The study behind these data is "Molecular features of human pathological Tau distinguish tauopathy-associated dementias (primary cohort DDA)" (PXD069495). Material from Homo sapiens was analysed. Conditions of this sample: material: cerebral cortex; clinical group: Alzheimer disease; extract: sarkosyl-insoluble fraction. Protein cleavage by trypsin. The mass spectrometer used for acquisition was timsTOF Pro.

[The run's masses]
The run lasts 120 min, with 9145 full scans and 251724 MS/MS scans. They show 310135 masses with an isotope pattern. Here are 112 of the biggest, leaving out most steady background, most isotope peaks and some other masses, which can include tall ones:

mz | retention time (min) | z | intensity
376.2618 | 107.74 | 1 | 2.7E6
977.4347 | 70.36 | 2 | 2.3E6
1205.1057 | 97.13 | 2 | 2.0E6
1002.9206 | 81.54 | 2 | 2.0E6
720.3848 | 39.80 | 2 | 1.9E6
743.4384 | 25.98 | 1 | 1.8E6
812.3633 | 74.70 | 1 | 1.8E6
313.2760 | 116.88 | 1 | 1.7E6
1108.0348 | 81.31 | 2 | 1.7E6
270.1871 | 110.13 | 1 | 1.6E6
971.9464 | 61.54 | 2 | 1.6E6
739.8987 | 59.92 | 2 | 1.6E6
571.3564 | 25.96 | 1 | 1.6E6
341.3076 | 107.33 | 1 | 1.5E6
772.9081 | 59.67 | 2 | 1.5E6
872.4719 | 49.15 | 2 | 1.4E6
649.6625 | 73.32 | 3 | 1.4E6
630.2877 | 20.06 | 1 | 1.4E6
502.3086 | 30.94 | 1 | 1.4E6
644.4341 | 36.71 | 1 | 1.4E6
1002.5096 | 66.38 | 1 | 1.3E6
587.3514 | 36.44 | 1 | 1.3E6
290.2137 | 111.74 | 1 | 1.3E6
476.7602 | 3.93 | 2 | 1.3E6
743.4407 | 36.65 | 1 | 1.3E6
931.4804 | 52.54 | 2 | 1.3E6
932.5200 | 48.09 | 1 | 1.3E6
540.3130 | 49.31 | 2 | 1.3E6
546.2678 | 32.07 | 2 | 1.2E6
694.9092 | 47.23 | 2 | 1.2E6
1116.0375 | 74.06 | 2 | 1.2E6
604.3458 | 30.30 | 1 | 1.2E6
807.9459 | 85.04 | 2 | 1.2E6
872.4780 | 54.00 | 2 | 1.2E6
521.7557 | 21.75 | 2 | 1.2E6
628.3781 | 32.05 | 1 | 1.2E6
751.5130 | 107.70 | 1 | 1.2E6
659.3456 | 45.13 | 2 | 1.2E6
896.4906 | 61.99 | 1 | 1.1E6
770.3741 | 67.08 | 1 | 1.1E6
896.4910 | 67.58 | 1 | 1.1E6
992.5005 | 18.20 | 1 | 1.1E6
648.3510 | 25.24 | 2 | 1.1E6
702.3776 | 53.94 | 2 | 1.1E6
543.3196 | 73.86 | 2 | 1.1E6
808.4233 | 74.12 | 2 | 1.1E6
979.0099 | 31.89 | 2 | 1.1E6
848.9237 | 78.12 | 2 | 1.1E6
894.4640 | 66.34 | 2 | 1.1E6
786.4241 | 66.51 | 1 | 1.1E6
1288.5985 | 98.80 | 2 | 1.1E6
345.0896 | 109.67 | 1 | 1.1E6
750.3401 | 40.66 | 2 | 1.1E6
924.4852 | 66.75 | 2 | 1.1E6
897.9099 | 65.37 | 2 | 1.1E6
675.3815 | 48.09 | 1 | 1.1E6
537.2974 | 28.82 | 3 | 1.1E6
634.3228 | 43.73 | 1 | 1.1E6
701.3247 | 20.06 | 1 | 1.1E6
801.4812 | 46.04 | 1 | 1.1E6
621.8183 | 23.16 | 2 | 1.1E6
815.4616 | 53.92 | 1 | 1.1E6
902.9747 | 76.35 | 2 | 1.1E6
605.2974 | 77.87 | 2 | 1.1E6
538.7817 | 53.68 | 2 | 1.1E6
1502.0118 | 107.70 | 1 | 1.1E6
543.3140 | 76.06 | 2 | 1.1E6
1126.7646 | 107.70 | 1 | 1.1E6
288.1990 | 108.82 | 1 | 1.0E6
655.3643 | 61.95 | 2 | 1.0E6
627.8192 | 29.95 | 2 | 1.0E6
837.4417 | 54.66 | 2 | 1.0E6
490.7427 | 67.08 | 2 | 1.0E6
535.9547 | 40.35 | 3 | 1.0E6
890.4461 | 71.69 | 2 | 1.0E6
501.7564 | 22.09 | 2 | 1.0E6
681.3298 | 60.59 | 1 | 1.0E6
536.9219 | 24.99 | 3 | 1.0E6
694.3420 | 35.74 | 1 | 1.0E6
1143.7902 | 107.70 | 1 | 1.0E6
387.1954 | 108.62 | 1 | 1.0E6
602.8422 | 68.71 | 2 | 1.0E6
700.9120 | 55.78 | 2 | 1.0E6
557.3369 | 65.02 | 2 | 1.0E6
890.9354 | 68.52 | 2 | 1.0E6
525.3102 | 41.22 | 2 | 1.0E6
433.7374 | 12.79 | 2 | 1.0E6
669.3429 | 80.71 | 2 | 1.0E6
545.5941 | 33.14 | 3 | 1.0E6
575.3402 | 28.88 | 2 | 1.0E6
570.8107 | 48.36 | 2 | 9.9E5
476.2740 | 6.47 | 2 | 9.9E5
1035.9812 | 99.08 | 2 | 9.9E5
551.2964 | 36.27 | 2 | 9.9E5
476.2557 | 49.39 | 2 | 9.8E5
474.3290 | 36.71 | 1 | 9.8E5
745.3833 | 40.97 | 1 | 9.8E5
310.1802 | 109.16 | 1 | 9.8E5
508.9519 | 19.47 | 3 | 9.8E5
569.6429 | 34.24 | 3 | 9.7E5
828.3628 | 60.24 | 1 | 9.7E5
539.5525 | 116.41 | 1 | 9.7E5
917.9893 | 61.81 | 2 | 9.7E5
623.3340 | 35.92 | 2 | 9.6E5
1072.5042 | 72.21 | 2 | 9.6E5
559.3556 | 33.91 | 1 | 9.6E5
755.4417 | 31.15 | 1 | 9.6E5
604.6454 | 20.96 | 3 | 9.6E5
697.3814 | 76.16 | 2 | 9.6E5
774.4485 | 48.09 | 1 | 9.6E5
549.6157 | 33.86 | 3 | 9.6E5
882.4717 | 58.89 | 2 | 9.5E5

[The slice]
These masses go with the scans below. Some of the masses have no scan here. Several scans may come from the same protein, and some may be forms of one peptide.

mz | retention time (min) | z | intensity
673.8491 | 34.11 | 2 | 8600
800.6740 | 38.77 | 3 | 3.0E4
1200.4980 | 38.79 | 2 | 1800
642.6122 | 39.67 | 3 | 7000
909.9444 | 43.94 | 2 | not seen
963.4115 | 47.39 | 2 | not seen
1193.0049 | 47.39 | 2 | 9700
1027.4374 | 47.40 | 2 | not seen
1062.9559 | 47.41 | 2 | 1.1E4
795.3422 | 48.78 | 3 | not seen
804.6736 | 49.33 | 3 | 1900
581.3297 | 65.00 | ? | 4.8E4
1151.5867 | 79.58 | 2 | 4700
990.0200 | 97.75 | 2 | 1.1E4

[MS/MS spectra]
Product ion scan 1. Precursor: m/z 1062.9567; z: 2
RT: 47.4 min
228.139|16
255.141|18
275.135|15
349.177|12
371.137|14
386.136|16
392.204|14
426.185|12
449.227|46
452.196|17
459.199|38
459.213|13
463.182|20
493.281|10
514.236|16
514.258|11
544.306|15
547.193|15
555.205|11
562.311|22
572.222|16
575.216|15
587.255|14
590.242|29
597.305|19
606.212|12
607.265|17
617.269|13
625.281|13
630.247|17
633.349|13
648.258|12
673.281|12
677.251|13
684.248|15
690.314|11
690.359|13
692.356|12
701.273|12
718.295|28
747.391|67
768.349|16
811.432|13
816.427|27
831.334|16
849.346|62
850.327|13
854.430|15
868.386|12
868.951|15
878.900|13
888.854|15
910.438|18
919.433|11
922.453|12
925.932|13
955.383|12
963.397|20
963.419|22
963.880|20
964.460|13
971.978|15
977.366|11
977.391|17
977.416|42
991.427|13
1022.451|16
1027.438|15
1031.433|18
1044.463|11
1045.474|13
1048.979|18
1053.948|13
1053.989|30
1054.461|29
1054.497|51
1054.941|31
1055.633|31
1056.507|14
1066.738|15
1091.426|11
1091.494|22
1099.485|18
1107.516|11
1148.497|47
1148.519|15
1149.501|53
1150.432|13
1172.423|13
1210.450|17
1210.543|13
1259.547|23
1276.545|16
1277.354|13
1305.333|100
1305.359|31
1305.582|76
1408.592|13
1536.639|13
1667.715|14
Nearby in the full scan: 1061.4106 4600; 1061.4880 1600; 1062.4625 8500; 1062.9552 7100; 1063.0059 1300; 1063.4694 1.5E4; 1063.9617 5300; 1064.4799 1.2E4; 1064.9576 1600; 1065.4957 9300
Possible identities: {"AQMQMQMQGGDGDGGALGHHV": "99%"}
Fragment assignments: 255.141 is y2, 392.204 is y3, 449.227 is y4, 459.199 is b4, 562.311 is y5, 572.222 is b5-18, 590.242 is b5, 633.349 is y6, 690.359 is y7, 701.273 is b6-17, 718.295 is b6, 747.391 is y8, 768.349 is y16^2+, 831.334 is b7-18, 849.346 is b7, 919.433 is y10, 963.397 is y19^2+, 977.391 is b8, 1027.438 is y20^2+, 1053.948 is p-18^2+, 1054.461 is p-17^2+, 1091.426 is b10, 1091.494 is y12, 1148.497 is y13, 1149.501 is y13 iso1, 1259.547 is y14-17, 1276.545 is y14

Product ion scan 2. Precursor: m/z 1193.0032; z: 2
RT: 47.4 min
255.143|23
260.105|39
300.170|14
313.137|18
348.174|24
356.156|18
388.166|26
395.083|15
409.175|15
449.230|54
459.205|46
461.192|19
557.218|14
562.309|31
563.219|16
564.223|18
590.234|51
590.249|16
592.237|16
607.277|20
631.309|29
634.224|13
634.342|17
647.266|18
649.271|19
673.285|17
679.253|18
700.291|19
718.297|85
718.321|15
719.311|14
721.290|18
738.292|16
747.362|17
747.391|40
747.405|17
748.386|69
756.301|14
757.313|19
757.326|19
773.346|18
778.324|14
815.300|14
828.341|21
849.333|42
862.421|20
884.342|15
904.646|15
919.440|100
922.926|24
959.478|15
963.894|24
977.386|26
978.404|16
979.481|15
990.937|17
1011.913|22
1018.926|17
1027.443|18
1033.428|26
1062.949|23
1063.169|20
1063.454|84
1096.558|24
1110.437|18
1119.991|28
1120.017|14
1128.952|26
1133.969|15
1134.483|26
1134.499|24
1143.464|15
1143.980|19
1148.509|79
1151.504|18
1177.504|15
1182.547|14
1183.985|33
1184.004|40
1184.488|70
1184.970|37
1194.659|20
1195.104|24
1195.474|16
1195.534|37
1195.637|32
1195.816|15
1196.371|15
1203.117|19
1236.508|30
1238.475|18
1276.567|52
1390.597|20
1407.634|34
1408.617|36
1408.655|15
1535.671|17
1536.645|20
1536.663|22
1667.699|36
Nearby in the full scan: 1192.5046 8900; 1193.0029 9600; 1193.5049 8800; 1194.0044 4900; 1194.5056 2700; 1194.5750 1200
Possible identities: {"MQAQMQMQMQGGDGDGGALGHHV picked at isotope +1": "85%"}
Fragment assignments: 255.143 is y2, 260.105 is b2, 313.137 is b3-18, 388.166 is int(QMQ), 449.230 is y4, 459.205 is b4, 562.309 is y5, 590.249 is b5, 700.291 is b6-18, 718.297 is b6, 747.391 is y8, 849.333 is b7, 862.421 is y9, 919.440 is y10, 977.386 is b8, 1018.926 is y20-17^2+, 1027.443 is y20^2+, 1062.949 is y21^2+, 1063.454 is y21^2+ iso1, 1133.969 is b22^2+, 1148.509 is y13, 1183.985 is p-17^2+, 1184.488 is p-17^2+ iso1, 1236.508 is b10, 1276.567 is y14, 1390.597 is y15-17, 1407.634 is y15, 1535.671 is y16, 1536.663 is y16 iso1

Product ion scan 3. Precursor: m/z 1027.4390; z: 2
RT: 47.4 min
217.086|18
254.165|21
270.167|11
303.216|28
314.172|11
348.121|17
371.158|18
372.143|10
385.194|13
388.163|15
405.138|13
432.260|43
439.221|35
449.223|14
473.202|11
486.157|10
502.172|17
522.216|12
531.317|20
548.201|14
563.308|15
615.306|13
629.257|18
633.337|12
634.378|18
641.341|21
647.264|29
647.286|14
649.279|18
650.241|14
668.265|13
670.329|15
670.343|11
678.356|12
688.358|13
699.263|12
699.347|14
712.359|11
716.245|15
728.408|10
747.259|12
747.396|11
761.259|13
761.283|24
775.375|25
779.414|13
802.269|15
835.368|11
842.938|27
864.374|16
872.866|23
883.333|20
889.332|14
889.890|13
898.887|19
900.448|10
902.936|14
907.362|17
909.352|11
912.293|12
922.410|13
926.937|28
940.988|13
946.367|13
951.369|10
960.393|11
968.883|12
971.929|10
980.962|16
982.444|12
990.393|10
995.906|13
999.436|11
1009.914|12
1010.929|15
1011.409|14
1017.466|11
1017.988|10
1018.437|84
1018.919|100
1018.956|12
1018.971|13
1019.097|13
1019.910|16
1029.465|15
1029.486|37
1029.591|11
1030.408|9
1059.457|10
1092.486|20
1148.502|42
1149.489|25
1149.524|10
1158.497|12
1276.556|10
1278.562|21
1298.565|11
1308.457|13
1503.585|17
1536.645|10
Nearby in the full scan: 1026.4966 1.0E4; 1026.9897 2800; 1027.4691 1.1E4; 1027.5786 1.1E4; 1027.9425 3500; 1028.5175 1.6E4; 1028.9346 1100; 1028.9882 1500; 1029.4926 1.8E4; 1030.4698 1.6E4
Relative to scan 1, this peptide measures about 71.04 Da lighter. Shared peaks include scan 1's y4, y6, y8, y13 and y14. Moved by the same mass: scan 1's b4 to 388.163 (b3 here), b6 to 647.264 (b5 here).
Possible identities: {"QMQMQMQGGDGDGGALGHHV": "90%"}
Fragment assignments: 388.163 is b3, 449.223 is y4, 502.172 is b4-17, 629.257 is b5-18, 633.337 is y6, 647.264 is b5, 747.396 is y8, 761.283 is b6-17, 889.332 is b7-17, 946.367 is b8-17, 960.393 is b19-17^2+, 968.883 is b19^2+, 1018.437 is p-18^2+, 1018.919 is p-17^2+, 1148.502 is y13, 1276.556 is y14

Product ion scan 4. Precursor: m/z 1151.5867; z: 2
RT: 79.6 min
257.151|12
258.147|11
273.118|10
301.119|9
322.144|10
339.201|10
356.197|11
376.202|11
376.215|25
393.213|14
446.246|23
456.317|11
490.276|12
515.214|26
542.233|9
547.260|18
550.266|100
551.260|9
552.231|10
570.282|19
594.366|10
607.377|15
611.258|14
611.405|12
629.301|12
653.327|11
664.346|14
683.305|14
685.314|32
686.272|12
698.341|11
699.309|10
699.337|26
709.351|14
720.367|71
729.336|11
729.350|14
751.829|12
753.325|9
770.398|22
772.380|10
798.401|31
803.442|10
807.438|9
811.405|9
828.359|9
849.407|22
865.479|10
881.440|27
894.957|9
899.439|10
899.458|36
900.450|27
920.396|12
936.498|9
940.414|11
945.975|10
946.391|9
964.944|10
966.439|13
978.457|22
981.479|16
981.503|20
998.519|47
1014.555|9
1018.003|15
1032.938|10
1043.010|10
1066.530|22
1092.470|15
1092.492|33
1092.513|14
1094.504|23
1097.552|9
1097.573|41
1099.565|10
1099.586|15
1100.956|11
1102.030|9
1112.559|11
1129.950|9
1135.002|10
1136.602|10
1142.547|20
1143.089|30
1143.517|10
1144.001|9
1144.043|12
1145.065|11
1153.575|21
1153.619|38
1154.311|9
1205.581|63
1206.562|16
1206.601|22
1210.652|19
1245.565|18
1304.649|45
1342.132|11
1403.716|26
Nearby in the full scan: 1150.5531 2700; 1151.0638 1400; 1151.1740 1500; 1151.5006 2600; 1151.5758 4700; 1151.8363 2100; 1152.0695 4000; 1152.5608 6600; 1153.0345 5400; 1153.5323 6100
Possible identities: {"VAVGQDDLTVVLNEEGIC(+71.04)TQK": "99%"}
Fragment assignments: 258.147 is y2-17, 376.215 is y3, 550.266 is y4, 570.282 is b6, 685.314 is b7, 720.367 is y6, 770.398 is a8, 798.401 is b8, 849.407 is y7, 881.440 is b9-18, 899.439 is b9, 978.457 is y8, 981.479 is b10-17, 998.519 is b10, 1066.530 is y19^2+, 1092.492 is y9, 1097.573 is b11, 1102.030 is y20^2+, 1143.089 is p-17^2+, 1205.581 is y10, 1210.652 is b12, 1304.649 is y11, 1403.716 is y12

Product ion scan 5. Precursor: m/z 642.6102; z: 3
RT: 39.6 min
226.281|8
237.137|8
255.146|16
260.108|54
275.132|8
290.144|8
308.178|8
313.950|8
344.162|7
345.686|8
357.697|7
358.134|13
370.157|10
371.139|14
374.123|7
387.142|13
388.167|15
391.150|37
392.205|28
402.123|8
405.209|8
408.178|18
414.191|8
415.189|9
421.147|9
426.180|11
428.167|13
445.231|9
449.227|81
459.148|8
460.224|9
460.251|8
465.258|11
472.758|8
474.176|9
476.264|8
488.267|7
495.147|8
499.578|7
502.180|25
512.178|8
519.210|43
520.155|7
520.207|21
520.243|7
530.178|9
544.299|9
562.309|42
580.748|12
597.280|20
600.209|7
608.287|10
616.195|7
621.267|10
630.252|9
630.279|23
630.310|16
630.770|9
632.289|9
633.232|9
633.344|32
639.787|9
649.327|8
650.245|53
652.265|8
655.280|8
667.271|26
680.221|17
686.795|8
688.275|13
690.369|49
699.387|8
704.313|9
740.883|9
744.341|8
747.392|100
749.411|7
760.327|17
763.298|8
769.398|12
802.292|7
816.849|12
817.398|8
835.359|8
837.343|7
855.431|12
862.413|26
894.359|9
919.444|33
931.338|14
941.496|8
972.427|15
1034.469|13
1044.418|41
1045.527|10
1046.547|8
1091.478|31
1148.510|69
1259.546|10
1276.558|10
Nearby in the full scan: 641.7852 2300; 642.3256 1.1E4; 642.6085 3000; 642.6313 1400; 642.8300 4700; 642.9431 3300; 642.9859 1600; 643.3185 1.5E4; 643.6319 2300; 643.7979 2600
Against scan 3, the neutral mass is about 128.05 Da lighter. Shared peaks include scan 3's y4, y6, y8, y13 and y14. Shifted by that mass: scan 3's b3 to 260.108 (b2 here), b5 to 519.210 (b4 here).
Possible identities: {"MQMQMQGGDGDGGALGHHV": "99%"}
Fragment assignments: 237.137 is y2-18, 255.146 is y2, 260.108 is b2, 345.686 is y7^2+, 358.134 is int(QGGD), 374.123 is b3-17, 388.167 is int(QMQ), 391.150 is b3, 392.205 is y3, 445.231 is int(LGHH), 449.227 is y4, 460.224 is y10^2+, 502.180 is b4-17, 519.210 is b4, 562.309 is y5, 630.279 is y14-17^2+, 633.344 is y6, 650.245 is b5, 690.369 is y7, 704.313 is y15^2+, 747.392 is y8, 862.413 is y9, 919.444 is y10, 1034.469 is y11, 1091.478 is y12, 1148.510 is y13, 1259.546 is y14-17, 1276.558 is y14

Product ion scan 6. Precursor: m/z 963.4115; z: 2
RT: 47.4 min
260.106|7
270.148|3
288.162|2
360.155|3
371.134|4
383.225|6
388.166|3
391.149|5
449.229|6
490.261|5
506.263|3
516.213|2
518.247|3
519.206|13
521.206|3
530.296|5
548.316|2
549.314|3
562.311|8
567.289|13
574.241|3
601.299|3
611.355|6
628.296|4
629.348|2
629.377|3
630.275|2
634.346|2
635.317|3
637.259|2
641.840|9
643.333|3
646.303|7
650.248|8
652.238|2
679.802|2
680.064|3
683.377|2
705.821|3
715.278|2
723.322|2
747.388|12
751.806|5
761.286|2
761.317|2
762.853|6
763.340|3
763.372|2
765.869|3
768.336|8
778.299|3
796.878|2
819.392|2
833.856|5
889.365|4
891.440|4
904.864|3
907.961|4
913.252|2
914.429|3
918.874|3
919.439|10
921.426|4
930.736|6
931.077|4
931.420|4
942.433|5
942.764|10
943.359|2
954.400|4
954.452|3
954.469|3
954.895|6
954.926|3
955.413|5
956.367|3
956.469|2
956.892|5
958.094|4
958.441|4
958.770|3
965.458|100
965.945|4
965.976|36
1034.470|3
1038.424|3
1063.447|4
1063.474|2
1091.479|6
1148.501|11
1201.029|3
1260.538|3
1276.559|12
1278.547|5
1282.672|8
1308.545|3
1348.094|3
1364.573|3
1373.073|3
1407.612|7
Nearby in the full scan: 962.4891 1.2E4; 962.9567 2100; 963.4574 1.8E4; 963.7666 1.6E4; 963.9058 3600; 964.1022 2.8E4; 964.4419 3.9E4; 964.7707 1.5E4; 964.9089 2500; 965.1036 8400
The same neutral mass as scan 5, at another charge, but 8 min later. Recurring here: that scan's y4, y5, y8, y10, y11, y12, y13 and y14.
Possible identities: {"MQMQMQGGDGDGGALGHHV": "99%"}
Fragment assignments: 260.106 is b2, 388.166 is int(QMQ), 391.149 is b3, 449.229 is y4, 519.206 is b4, 562.311 is y5, 630.275 is y14-17^2+, 650.248 is b5, 747.388 is y8, 761.286 is b6-17, 768.336 is y16^2+, 778.299 is b6, 833.856 is y17^2+, 889.365 is y18-17^2+, 904.864 is b18^2+, 919.439 is y10, 954.400 is p-18^2+, 954.895 is p-17^2+, 1034.470 is y11, 1091.479 is y12, 1148.501 is y13, 1276.559 is y14, 1407.612 is y15

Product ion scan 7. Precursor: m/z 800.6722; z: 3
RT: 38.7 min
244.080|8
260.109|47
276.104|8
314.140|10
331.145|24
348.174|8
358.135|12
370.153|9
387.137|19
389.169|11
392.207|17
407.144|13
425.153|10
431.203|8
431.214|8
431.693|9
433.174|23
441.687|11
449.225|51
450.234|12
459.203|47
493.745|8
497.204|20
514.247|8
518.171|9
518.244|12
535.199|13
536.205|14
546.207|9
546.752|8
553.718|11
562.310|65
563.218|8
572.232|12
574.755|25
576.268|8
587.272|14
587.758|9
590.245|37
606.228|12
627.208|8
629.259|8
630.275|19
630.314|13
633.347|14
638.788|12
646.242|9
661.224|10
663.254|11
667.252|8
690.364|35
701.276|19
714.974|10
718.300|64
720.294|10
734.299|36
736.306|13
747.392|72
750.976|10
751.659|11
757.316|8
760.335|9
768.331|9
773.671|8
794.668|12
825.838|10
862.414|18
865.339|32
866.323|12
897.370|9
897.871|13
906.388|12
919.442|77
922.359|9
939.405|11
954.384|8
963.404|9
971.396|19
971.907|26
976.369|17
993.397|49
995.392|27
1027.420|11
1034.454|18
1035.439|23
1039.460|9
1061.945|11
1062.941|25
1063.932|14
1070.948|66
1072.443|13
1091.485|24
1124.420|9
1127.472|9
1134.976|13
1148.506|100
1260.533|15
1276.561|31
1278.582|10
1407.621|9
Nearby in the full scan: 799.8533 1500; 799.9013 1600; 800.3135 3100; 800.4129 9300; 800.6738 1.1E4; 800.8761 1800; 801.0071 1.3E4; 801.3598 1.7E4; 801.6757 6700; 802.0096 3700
Against scan 1, this peptide measures about 275.10 Da heavier. Shared peaks include scan 1's y6, y7, y8, y10, y12, y13, y14 and y16^2+. Moved by the same mass: that scan's b5 to 865.339 (b7 here), b6 to 993.397 (b8 here), b7 to 1124.420 (b9 here).
Possible identities: {"MQAQMQM(+15.99)QMQGGDGDGGALGHHV": "95%"}
Fragment assignments: 260.109 is b2, 276.104 is int(QM(+15.99)), 331.145 is b3, 358.135 is int(QGGD), 392.207 is y3, 407.144 is int(MQM(+15.99)), 431.203 is a4, 431.214 is y4-18, 449.225 is y4, 459.203 is b4, 535.199 is int(QMQM(+15.99)), 562.310 is y5, 572.232 is b5-18, 574.755 is y13^2+, 590.245 is b5, 630.275 is y14-17^2+, 633.347 is y6, 638.788 is y14^2+, 690.364 is y7, 701.276 is b6-17, 718.300 is b6, 747.392 is y8, 768.331 is y16^2+, 794.668 is p-18^3+, 862.414 is y9, 865.339 is b7, 897.370 is y18-17^2+, 897.871 is y18-17^2+ iso1, 919.442 is y10, 939.405 is y19-64^2+, 971.396 is y19^2+, 976.369 is b8-17, 993.397 is b8, 1034.454 is y11, 1035.439 is y20^2+, 1061.945 is y21-18^2+, 1070.948 is y21^2+, 1091.485 is y12, 1124.420 is b9, 1134.976 is y22^2+, 1148.506 is y13, 1276.561 is y14, 1407.621 is y15

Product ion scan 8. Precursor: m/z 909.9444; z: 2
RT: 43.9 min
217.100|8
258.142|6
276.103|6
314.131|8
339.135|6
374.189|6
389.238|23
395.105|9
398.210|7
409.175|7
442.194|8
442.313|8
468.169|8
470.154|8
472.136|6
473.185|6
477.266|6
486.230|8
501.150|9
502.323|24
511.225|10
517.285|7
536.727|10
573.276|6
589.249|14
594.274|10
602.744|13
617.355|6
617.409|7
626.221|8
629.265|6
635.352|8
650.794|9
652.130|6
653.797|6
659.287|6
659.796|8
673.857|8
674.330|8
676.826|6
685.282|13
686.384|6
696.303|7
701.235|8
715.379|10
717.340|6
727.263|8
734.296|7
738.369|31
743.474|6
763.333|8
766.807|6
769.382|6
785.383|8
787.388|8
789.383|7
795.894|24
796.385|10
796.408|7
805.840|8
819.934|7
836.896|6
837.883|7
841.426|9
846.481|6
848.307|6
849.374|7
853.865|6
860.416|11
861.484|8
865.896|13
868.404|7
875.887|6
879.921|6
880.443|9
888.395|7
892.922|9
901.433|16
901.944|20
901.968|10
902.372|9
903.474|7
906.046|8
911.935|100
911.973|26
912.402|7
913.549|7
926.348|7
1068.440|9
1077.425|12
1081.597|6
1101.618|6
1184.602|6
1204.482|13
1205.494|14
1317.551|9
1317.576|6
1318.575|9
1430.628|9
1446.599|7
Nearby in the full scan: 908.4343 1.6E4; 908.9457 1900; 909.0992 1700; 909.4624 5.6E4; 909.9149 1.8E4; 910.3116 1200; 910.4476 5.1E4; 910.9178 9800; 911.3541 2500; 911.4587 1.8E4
Possible identities: {"VEN(+0.98)EDMNKDQILLEK": "55%", "VENEDMN(+0.98)KDQILLEK": "40%"}
The peaks do not settle the modification site.
Fragment assignments (top candidate): 258.142 is y2-18, 374.189 is int(MNK), 389.238 is y3, 473.185 is b4, 486.230 is int(NKDQ), 502.323 is y4, 602.744 is b10^2+, 659.287 is b11^2+, 673.857 is y11^2+, 701.235 is b6-18, 738.369 is y12^2+, 743.474 is y6, 787.388 is y13-17^2+, 795.894 is y13^2+, 836.896 is b14^2+, 860.416 is y14^2+, 901.433 is p-17^2+, 1204.482 is b10, 1205.494 is b10 iso1, 1317.551 is b11, 1430.628 is b12

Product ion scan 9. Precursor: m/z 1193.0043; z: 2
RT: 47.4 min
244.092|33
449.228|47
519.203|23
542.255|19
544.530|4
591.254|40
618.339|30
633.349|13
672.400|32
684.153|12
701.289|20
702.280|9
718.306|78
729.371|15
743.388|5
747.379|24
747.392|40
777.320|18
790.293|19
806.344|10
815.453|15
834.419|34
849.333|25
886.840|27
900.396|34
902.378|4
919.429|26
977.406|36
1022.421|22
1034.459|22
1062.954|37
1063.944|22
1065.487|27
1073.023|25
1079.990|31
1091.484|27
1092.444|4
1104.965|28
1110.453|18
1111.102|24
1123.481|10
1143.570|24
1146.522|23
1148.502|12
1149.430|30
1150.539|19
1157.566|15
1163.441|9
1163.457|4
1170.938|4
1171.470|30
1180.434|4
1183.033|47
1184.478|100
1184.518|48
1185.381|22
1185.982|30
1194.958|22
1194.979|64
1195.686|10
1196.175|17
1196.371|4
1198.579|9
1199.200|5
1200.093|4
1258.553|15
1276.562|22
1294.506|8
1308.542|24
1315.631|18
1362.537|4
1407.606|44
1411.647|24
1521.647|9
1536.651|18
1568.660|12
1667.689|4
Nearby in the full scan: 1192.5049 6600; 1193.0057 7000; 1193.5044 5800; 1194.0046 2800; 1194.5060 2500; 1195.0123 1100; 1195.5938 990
Possible identities: {"MQAQMQMQMQGGDGDGGALGHHV picked at isotope +1": "50%", "MQAQMQMQ(+0.98)MQGGDGDGGALGHHV": "40%"}
A deamidated peptide is hard to tell from a heavier isotope of the unmodified one.
Fragment assignments (top candidate): 449.228 is y4, 519.203 is int(QMQM), 633.349 is y6, 718.306 is b6, 747.392 is y8, 849.333 is b7, 919.429 is y10, 977.406 is b8, 1034.459 is y11, 1062.954 is y21^2+, 1091.484 is y12, 1148.502 is y13, 1258.553 is y14-18, 1276.562 is y14, 1407.606 is y15

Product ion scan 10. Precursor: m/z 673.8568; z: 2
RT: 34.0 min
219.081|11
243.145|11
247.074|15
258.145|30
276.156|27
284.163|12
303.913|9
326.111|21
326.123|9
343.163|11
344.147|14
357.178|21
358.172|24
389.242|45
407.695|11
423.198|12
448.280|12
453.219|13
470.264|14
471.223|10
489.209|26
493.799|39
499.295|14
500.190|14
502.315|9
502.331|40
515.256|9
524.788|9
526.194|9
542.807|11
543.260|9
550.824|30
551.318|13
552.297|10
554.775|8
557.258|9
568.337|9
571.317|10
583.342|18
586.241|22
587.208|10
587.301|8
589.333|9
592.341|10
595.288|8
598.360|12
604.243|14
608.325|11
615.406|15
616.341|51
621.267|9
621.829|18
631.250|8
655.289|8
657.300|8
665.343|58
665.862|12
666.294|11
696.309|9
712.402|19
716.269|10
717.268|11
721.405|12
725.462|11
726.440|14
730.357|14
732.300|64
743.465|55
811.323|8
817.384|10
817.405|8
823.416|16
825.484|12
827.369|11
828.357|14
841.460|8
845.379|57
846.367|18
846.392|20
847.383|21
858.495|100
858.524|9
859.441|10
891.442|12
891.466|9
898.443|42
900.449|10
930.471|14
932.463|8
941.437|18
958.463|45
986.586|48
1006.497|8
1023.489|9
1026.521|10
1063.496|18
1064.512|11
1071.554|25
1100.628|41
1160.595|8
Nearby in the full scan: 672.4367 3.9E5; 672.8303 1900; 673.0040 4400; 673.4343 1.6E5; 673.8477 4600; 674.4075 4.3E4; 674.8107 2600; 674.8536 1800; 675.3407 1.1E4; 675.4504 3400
Possible identities: {"DMNKDQILLEK": "99%"}
Fragment assignments: 219.081 is a2, 243.145 is int(NK), 247.074 is b2, 258.145 is y2-18, 276.156 is y2, 357.178 is int(DQI), 358.172 is int(NKD), 389.242 is y3, 423.198 is b7^2+, 470.264 is int(DQIL), 471.223 is b8-17^2+, 489.209 is b4, 493.799 is y8^2+, 502.331 is y4, 550.824 is y9^2+, 587.208 is b5-17, 604.243 is b5, 615.406 is y5, 616.341 is y10^2+, 665.343 is p-17^2+, 725.462 is y6-18, 726.440 is y6-17, 732.300 is b6, 743.465 is y6, 817.384 is a7, 827.369 is b7-18, 828.357 is b7-17, 841.460 is y7-17, 845.379 is b7, 858.495 is y7, 930.471 is a8, 941.437 is b8-17, 958.463 is b8, 986.586 is y8, 1071.554 is b9, 1100.628 is y9

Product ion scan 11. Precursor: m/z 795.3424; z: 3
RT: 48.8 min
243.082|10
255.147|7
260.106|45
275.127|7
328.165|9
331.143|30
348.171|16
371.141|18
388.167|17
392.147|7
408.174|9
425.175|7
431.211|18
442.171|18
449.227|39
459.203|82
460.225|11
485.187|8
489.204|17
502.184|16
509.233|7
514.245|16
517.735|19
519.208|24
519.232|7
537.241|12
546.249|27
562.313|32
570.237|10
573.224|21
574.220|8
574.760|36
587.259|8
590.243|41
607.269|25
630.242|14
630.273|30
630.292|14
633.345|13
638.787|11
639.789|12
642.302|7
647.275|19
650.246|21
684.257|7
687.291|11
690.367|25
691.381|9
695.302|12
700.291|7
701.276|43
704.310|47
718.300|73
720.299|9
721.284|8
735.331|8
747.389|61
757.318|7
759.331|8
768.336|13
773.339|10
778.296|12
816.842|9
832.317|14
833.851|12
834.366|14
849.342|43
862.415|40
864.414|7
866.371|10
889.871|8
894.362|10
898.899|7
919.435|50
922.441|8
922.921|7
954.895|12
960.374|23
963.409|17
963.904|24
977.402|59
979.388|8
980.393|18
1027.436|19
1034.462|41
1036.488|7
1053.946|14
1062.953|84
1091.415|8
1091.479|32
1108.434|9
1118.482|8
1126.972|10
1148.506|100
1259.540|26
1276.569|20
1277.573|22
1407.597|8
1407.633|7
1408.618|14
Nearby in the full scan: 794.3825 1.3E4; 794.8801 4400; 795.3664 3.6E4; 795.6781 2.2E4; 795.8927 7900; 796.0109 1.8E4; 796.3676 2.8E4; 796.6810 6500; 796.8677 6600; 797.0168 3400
Relative to scan 7, the neutral mass is about 15.99 Da lighter. Shared peaks include that scan's y11, y12, y13, y13^2+, y14, y14^2+, y15 and y16^2+. Shifted by that mass, divided by the ion's charge: that scan's b7 to 849.342, b8 to 977.402, b9 to 1108.434, y19^2+ to 963.409, y20^2+ to 1027.436.
Possible identities: {"MQAQMQMQMQGGDGDGGALGHHV": "99%"}
Fragment assignments: 243.082 is b2-17, 255.147 is y2, 260.106 is b2, 275.127 is int(HH), 331.143 is b3, 388.167 is int(QMQ), 442.171 is b4-17, 449.227 is y4, 459.203 is b4, 460.225 is y10^2+, 517.735 is y11^2+, 519.208 is int(QMQM), 537.241 is y12-18^2+, 546.249 is y12^2+, 562.313 is y5, 573.224 is b5-17, 574.760 is y13^2+, 590.243 is b5, 630.273 is y14-17^2+, 633.345 is y6, 638.787 is y14^2+, 690.367 is y7, 695.302 is y15-18^2+, 700.291 is b6-18, 701.276 is b6-17, 704.310 is y15^2+, 718.300 is b6, 747.389 is y8, 759.331 is y16-18^2+, 768.336 is y16^2+, 832.317 is b7-17, 833.851 is y17^2+, 849.342 is b7, 862.415 is y9, 919.435 is y10, 954.895 is y19-17^2+, 960.374 is b8-17, 963.409 is y19^2+, 963.904 is y19^2+ iso1, 977.402 is b8, 1027.436 is y20^2+, 1034.462 is y11, 1053.946 is y21-18^2+, 1062.953 is y21^2+, 1091.415 is b9-17, 1091.479 is y12, 1108.434 is b9, 1118.482 is y22-17^2+, 1126.972 is y22^2+, 1148.506 is y13, 1259.540 is y14-17, 1276.569 is y14, 1277.573 is y14 iso1, 1407.597 is y15

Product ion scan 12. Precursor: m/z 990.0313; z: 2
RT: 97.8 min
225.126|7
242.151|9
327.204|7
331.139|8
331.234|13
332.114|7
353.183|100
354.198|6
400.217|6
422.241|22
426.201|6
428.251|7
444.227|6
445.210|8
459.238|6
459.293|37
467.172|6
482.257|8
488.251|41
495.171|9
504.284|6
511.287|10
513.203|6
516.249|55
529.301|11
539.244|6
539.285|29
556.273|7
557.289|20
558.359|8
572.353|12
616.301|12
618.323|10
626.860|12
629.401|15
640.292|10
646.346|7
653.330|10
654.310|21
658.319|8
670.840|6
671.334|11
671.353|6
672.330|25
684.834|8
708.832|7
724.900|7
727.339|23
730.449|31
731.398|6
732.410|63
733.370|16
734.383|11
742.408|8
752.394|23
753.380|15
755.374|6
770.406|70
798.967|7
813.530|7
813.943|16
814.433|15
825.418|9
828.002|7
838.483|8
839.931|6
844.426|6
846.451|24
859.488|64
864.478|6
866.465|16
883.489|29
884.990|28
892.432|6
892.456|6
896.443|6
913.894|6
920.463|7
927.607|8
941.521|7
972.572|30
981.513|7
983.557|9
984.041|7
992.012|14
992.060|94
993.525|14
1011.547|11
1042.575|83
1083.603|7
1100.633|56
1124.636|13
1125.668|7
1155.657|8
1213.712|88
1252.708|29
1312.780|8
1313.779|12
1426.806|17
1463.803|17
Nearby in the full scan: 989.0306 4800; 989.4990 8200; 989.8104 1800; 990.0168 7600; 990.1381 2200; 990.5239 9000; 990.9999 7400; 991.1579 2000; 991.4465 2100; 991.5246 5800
Possible identities: {"(-17.03)-QLQYPNPLPVLSGAELEK": "99%"}
Fragment assignments: 225.126 is b2, 353.183 is b3, 422.241 is int(PNPL), 488.251 is a4, 516.249 is b4, 626.860 is y12^2+, 646.346 is y6, 727.339 is b6, 732.410 is y14^2+, 733.370 is y7, 813.943 is y15^2+, 846.451 is y8, 920.463 is b8-17, 981.513 is p-17^2+, 1042.575 is y10, 1155.657 is y11, 1252.708 is y12, 1463.803 is y14

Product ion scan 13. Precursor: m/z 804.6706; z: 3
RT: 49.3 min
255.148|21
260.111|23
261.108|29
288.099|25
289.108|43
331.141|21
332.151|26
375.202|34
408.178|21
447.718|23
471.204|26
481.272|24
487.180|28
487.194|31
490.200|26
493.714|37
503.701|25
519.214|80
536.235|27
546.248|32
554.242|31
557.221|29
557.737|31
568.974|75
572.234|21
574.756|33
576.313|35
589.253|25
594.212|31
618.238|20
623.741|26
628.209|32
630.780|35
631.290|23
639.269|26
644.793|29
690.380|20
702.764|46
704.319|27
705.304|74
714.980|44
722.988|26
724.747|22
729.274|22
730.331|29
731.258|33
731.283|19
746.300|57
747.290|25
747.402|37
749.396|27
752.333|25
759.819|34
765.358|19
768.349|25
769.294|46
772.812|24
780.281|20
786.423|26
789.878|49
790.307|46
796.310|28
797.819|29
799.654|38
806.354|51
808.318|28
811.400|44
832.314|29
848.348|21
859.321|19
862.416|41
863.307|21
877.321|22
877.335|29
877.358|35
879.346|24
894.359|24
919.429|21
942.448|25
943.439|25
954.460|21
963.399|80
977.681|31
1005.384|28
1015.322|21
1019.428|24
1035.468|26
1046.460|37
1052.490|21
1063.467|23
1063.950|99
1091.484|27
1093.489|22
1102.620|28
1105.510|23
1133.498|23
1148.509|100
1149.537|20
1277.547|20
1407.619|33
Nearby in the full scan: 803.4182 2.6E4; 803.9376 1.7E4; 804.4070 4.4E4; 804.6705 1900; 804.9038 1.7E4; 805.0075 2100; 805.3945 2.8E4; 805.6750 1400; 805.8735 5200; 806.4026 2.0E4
Against scan 11, this peptide measures about 27.98 Da heavier. Shared peaks include that scan's y12, y12^2+, y13, y13^2+, y15, y15^2+, y16^2+ and y19^2+. Shifted by that mass: that scan's b2 to 288.099, b4 to 487.194, b5 to 618.238, b6 to 746.300, b7 to 877.335.
Possible identities: {"(+27.99)-MQAQMQMQMQGGDGDGGALGHHV": "55%"}
Fragment assignments: 255.148 is y2, 260.111 is a2, 288.099 is b2, 331.141 is a3, 487.194 is b4, 546.248 is y12^2+, 574.756 is y13^2+, 618.238 is b5, 690.380 is y7, 704.319 is y15^2+, 729.274 is b6-17, 746.300 is b6, 747.402 is y8, 759.819 is y16-17^2+, 768.349 is y16^2+, 859.321 is b7-18, 862.416 is y9, 877.335 is b7, 919.429 is y10, 963.399 is y19^2+, 1005.384 is b8, 1091.484 is y12, 1148.509 is y13, 1407.619 is y15

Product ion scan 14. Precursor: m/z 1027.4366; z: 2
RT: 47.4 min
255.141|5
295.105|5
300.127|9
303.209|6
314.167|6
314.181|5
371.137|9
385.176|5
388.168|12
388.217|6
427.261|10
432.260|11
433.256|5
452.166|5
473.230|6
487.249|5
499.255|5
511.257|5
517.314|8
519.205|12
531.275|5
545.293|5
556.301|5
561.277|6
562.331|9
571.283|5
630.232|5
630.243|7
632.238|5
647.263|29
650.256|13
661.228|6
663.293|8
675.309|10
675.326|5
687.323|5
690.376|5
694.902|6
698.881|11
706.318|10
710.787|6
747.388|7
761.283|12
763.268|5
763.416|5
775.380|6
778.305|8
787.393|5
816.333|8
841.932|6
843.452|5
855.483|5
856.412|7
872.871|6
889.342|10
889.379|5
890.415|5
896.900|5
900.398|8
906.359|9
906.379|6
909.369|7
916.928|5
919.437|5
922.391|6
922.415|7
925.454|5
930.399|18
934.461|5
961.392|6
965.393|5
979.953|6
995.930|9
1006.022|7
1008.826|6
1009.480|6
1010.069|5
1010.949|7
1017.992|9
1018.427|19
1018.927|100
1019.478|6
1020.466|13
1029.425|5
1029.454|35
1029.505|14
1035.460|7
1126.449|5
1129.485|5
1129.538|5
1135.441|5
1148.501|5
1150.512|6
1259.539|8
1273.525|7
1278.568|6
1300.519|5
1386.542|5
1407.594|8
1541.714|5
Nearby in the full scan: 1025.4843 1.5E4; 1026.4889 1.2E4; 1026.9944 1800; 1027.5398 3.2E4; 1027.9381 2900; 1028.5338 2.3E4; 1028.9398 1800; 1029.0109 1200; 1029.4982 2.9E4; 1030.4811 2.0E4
Same precursor as scan 3 and at about the same time. Shared peaks include that scan's b3, b5, y8 and y13.
Possible identities: {"QMQMQMQGGDGDGGALGHHV": "90%"}
Fragment assignments: 255.141 is y2, 371.137 is b3-17, 388.168 is b3, 519.205 is b4, 630.232 is b5-17, 647.263 is b5, 690.376 is y7, 747.388 is y8, 761.283 is b6-17, 778.305 is b6, 889.342 is b7-17, 889.379 is y18-17^2+, 906.359 is b7, 919.437 is y10, 1018.427 is p-18^2+, 1018.927 is p-17^2+, 1135.441 is b10, 1148.501 is y13, 1259.539 is y14-17, 1407.594 is y15

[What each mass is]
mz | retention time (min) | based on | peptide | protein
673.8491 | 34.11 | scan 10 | DMNKDQILLEK | SEPTIN2
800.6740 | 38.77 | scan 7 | MQAQMQM(+15.99)QMQGGDGDGGALGHHV | SEPTIN2
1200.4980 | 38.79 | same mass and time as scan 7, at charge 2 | MQAQMQM(+15.99)QMQGGDGDGGALGHHV | SEPTIN2
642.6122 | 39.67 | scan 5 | MQMQMQGGDGDGGALGHHV | SEPTIN2
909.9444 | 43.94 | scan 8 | VEN(+0.98)EDMNKDQILLEK (site uncertain) | SEPTIN2
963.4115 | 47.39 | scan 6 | MQMQMQGGDGDGGALGHHV | SEPTIN2
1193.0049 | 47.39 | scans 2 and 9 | MQAQMQMQMQGGDGDGGALGHHV picked at isotope +1 | SEPTIN2
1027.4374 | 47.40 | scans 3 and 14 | QMQMQMQGGDGDGGALGHHV | SEPTIN2
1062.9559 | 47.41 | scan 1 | AQMQMQMQGGDGDGGALGHHV | SEPTIN2
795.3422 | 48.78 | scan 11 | MQAQMQMQMQGGDGDGGALGHHV | SEPTIN2
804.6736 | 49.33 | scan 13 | (+27.99)-MQAQMQMQMQGGDGDGGALGHHV (uncertain) | SEPTIN2, if the peptide is right
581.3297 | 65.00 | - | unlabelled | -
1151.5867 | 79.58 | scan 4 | VAVGQDDLTVVLNEEGIC(+71.04)TQK | VPS39
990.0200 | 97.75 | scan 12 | (-17.03)-QLQYPNPLPVLSGAELEK | VPS39

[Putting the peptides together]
- Scans 1, 2, 3, 5, 6, 7, 8, 9, 10, 11 and 14: 6 peptides of Septin-2 (SEPTIN2, Q15019). These scans cover residues 311-325 and 339-361 of its 361 residues. Scan 13 may belong here too.
- Scans 4 and 12: 2 peptides of Vam6/Vps39-like protein (VPS39, Q96JC1). These scans cover residues 218-238 and 394-411 of its 886 residues.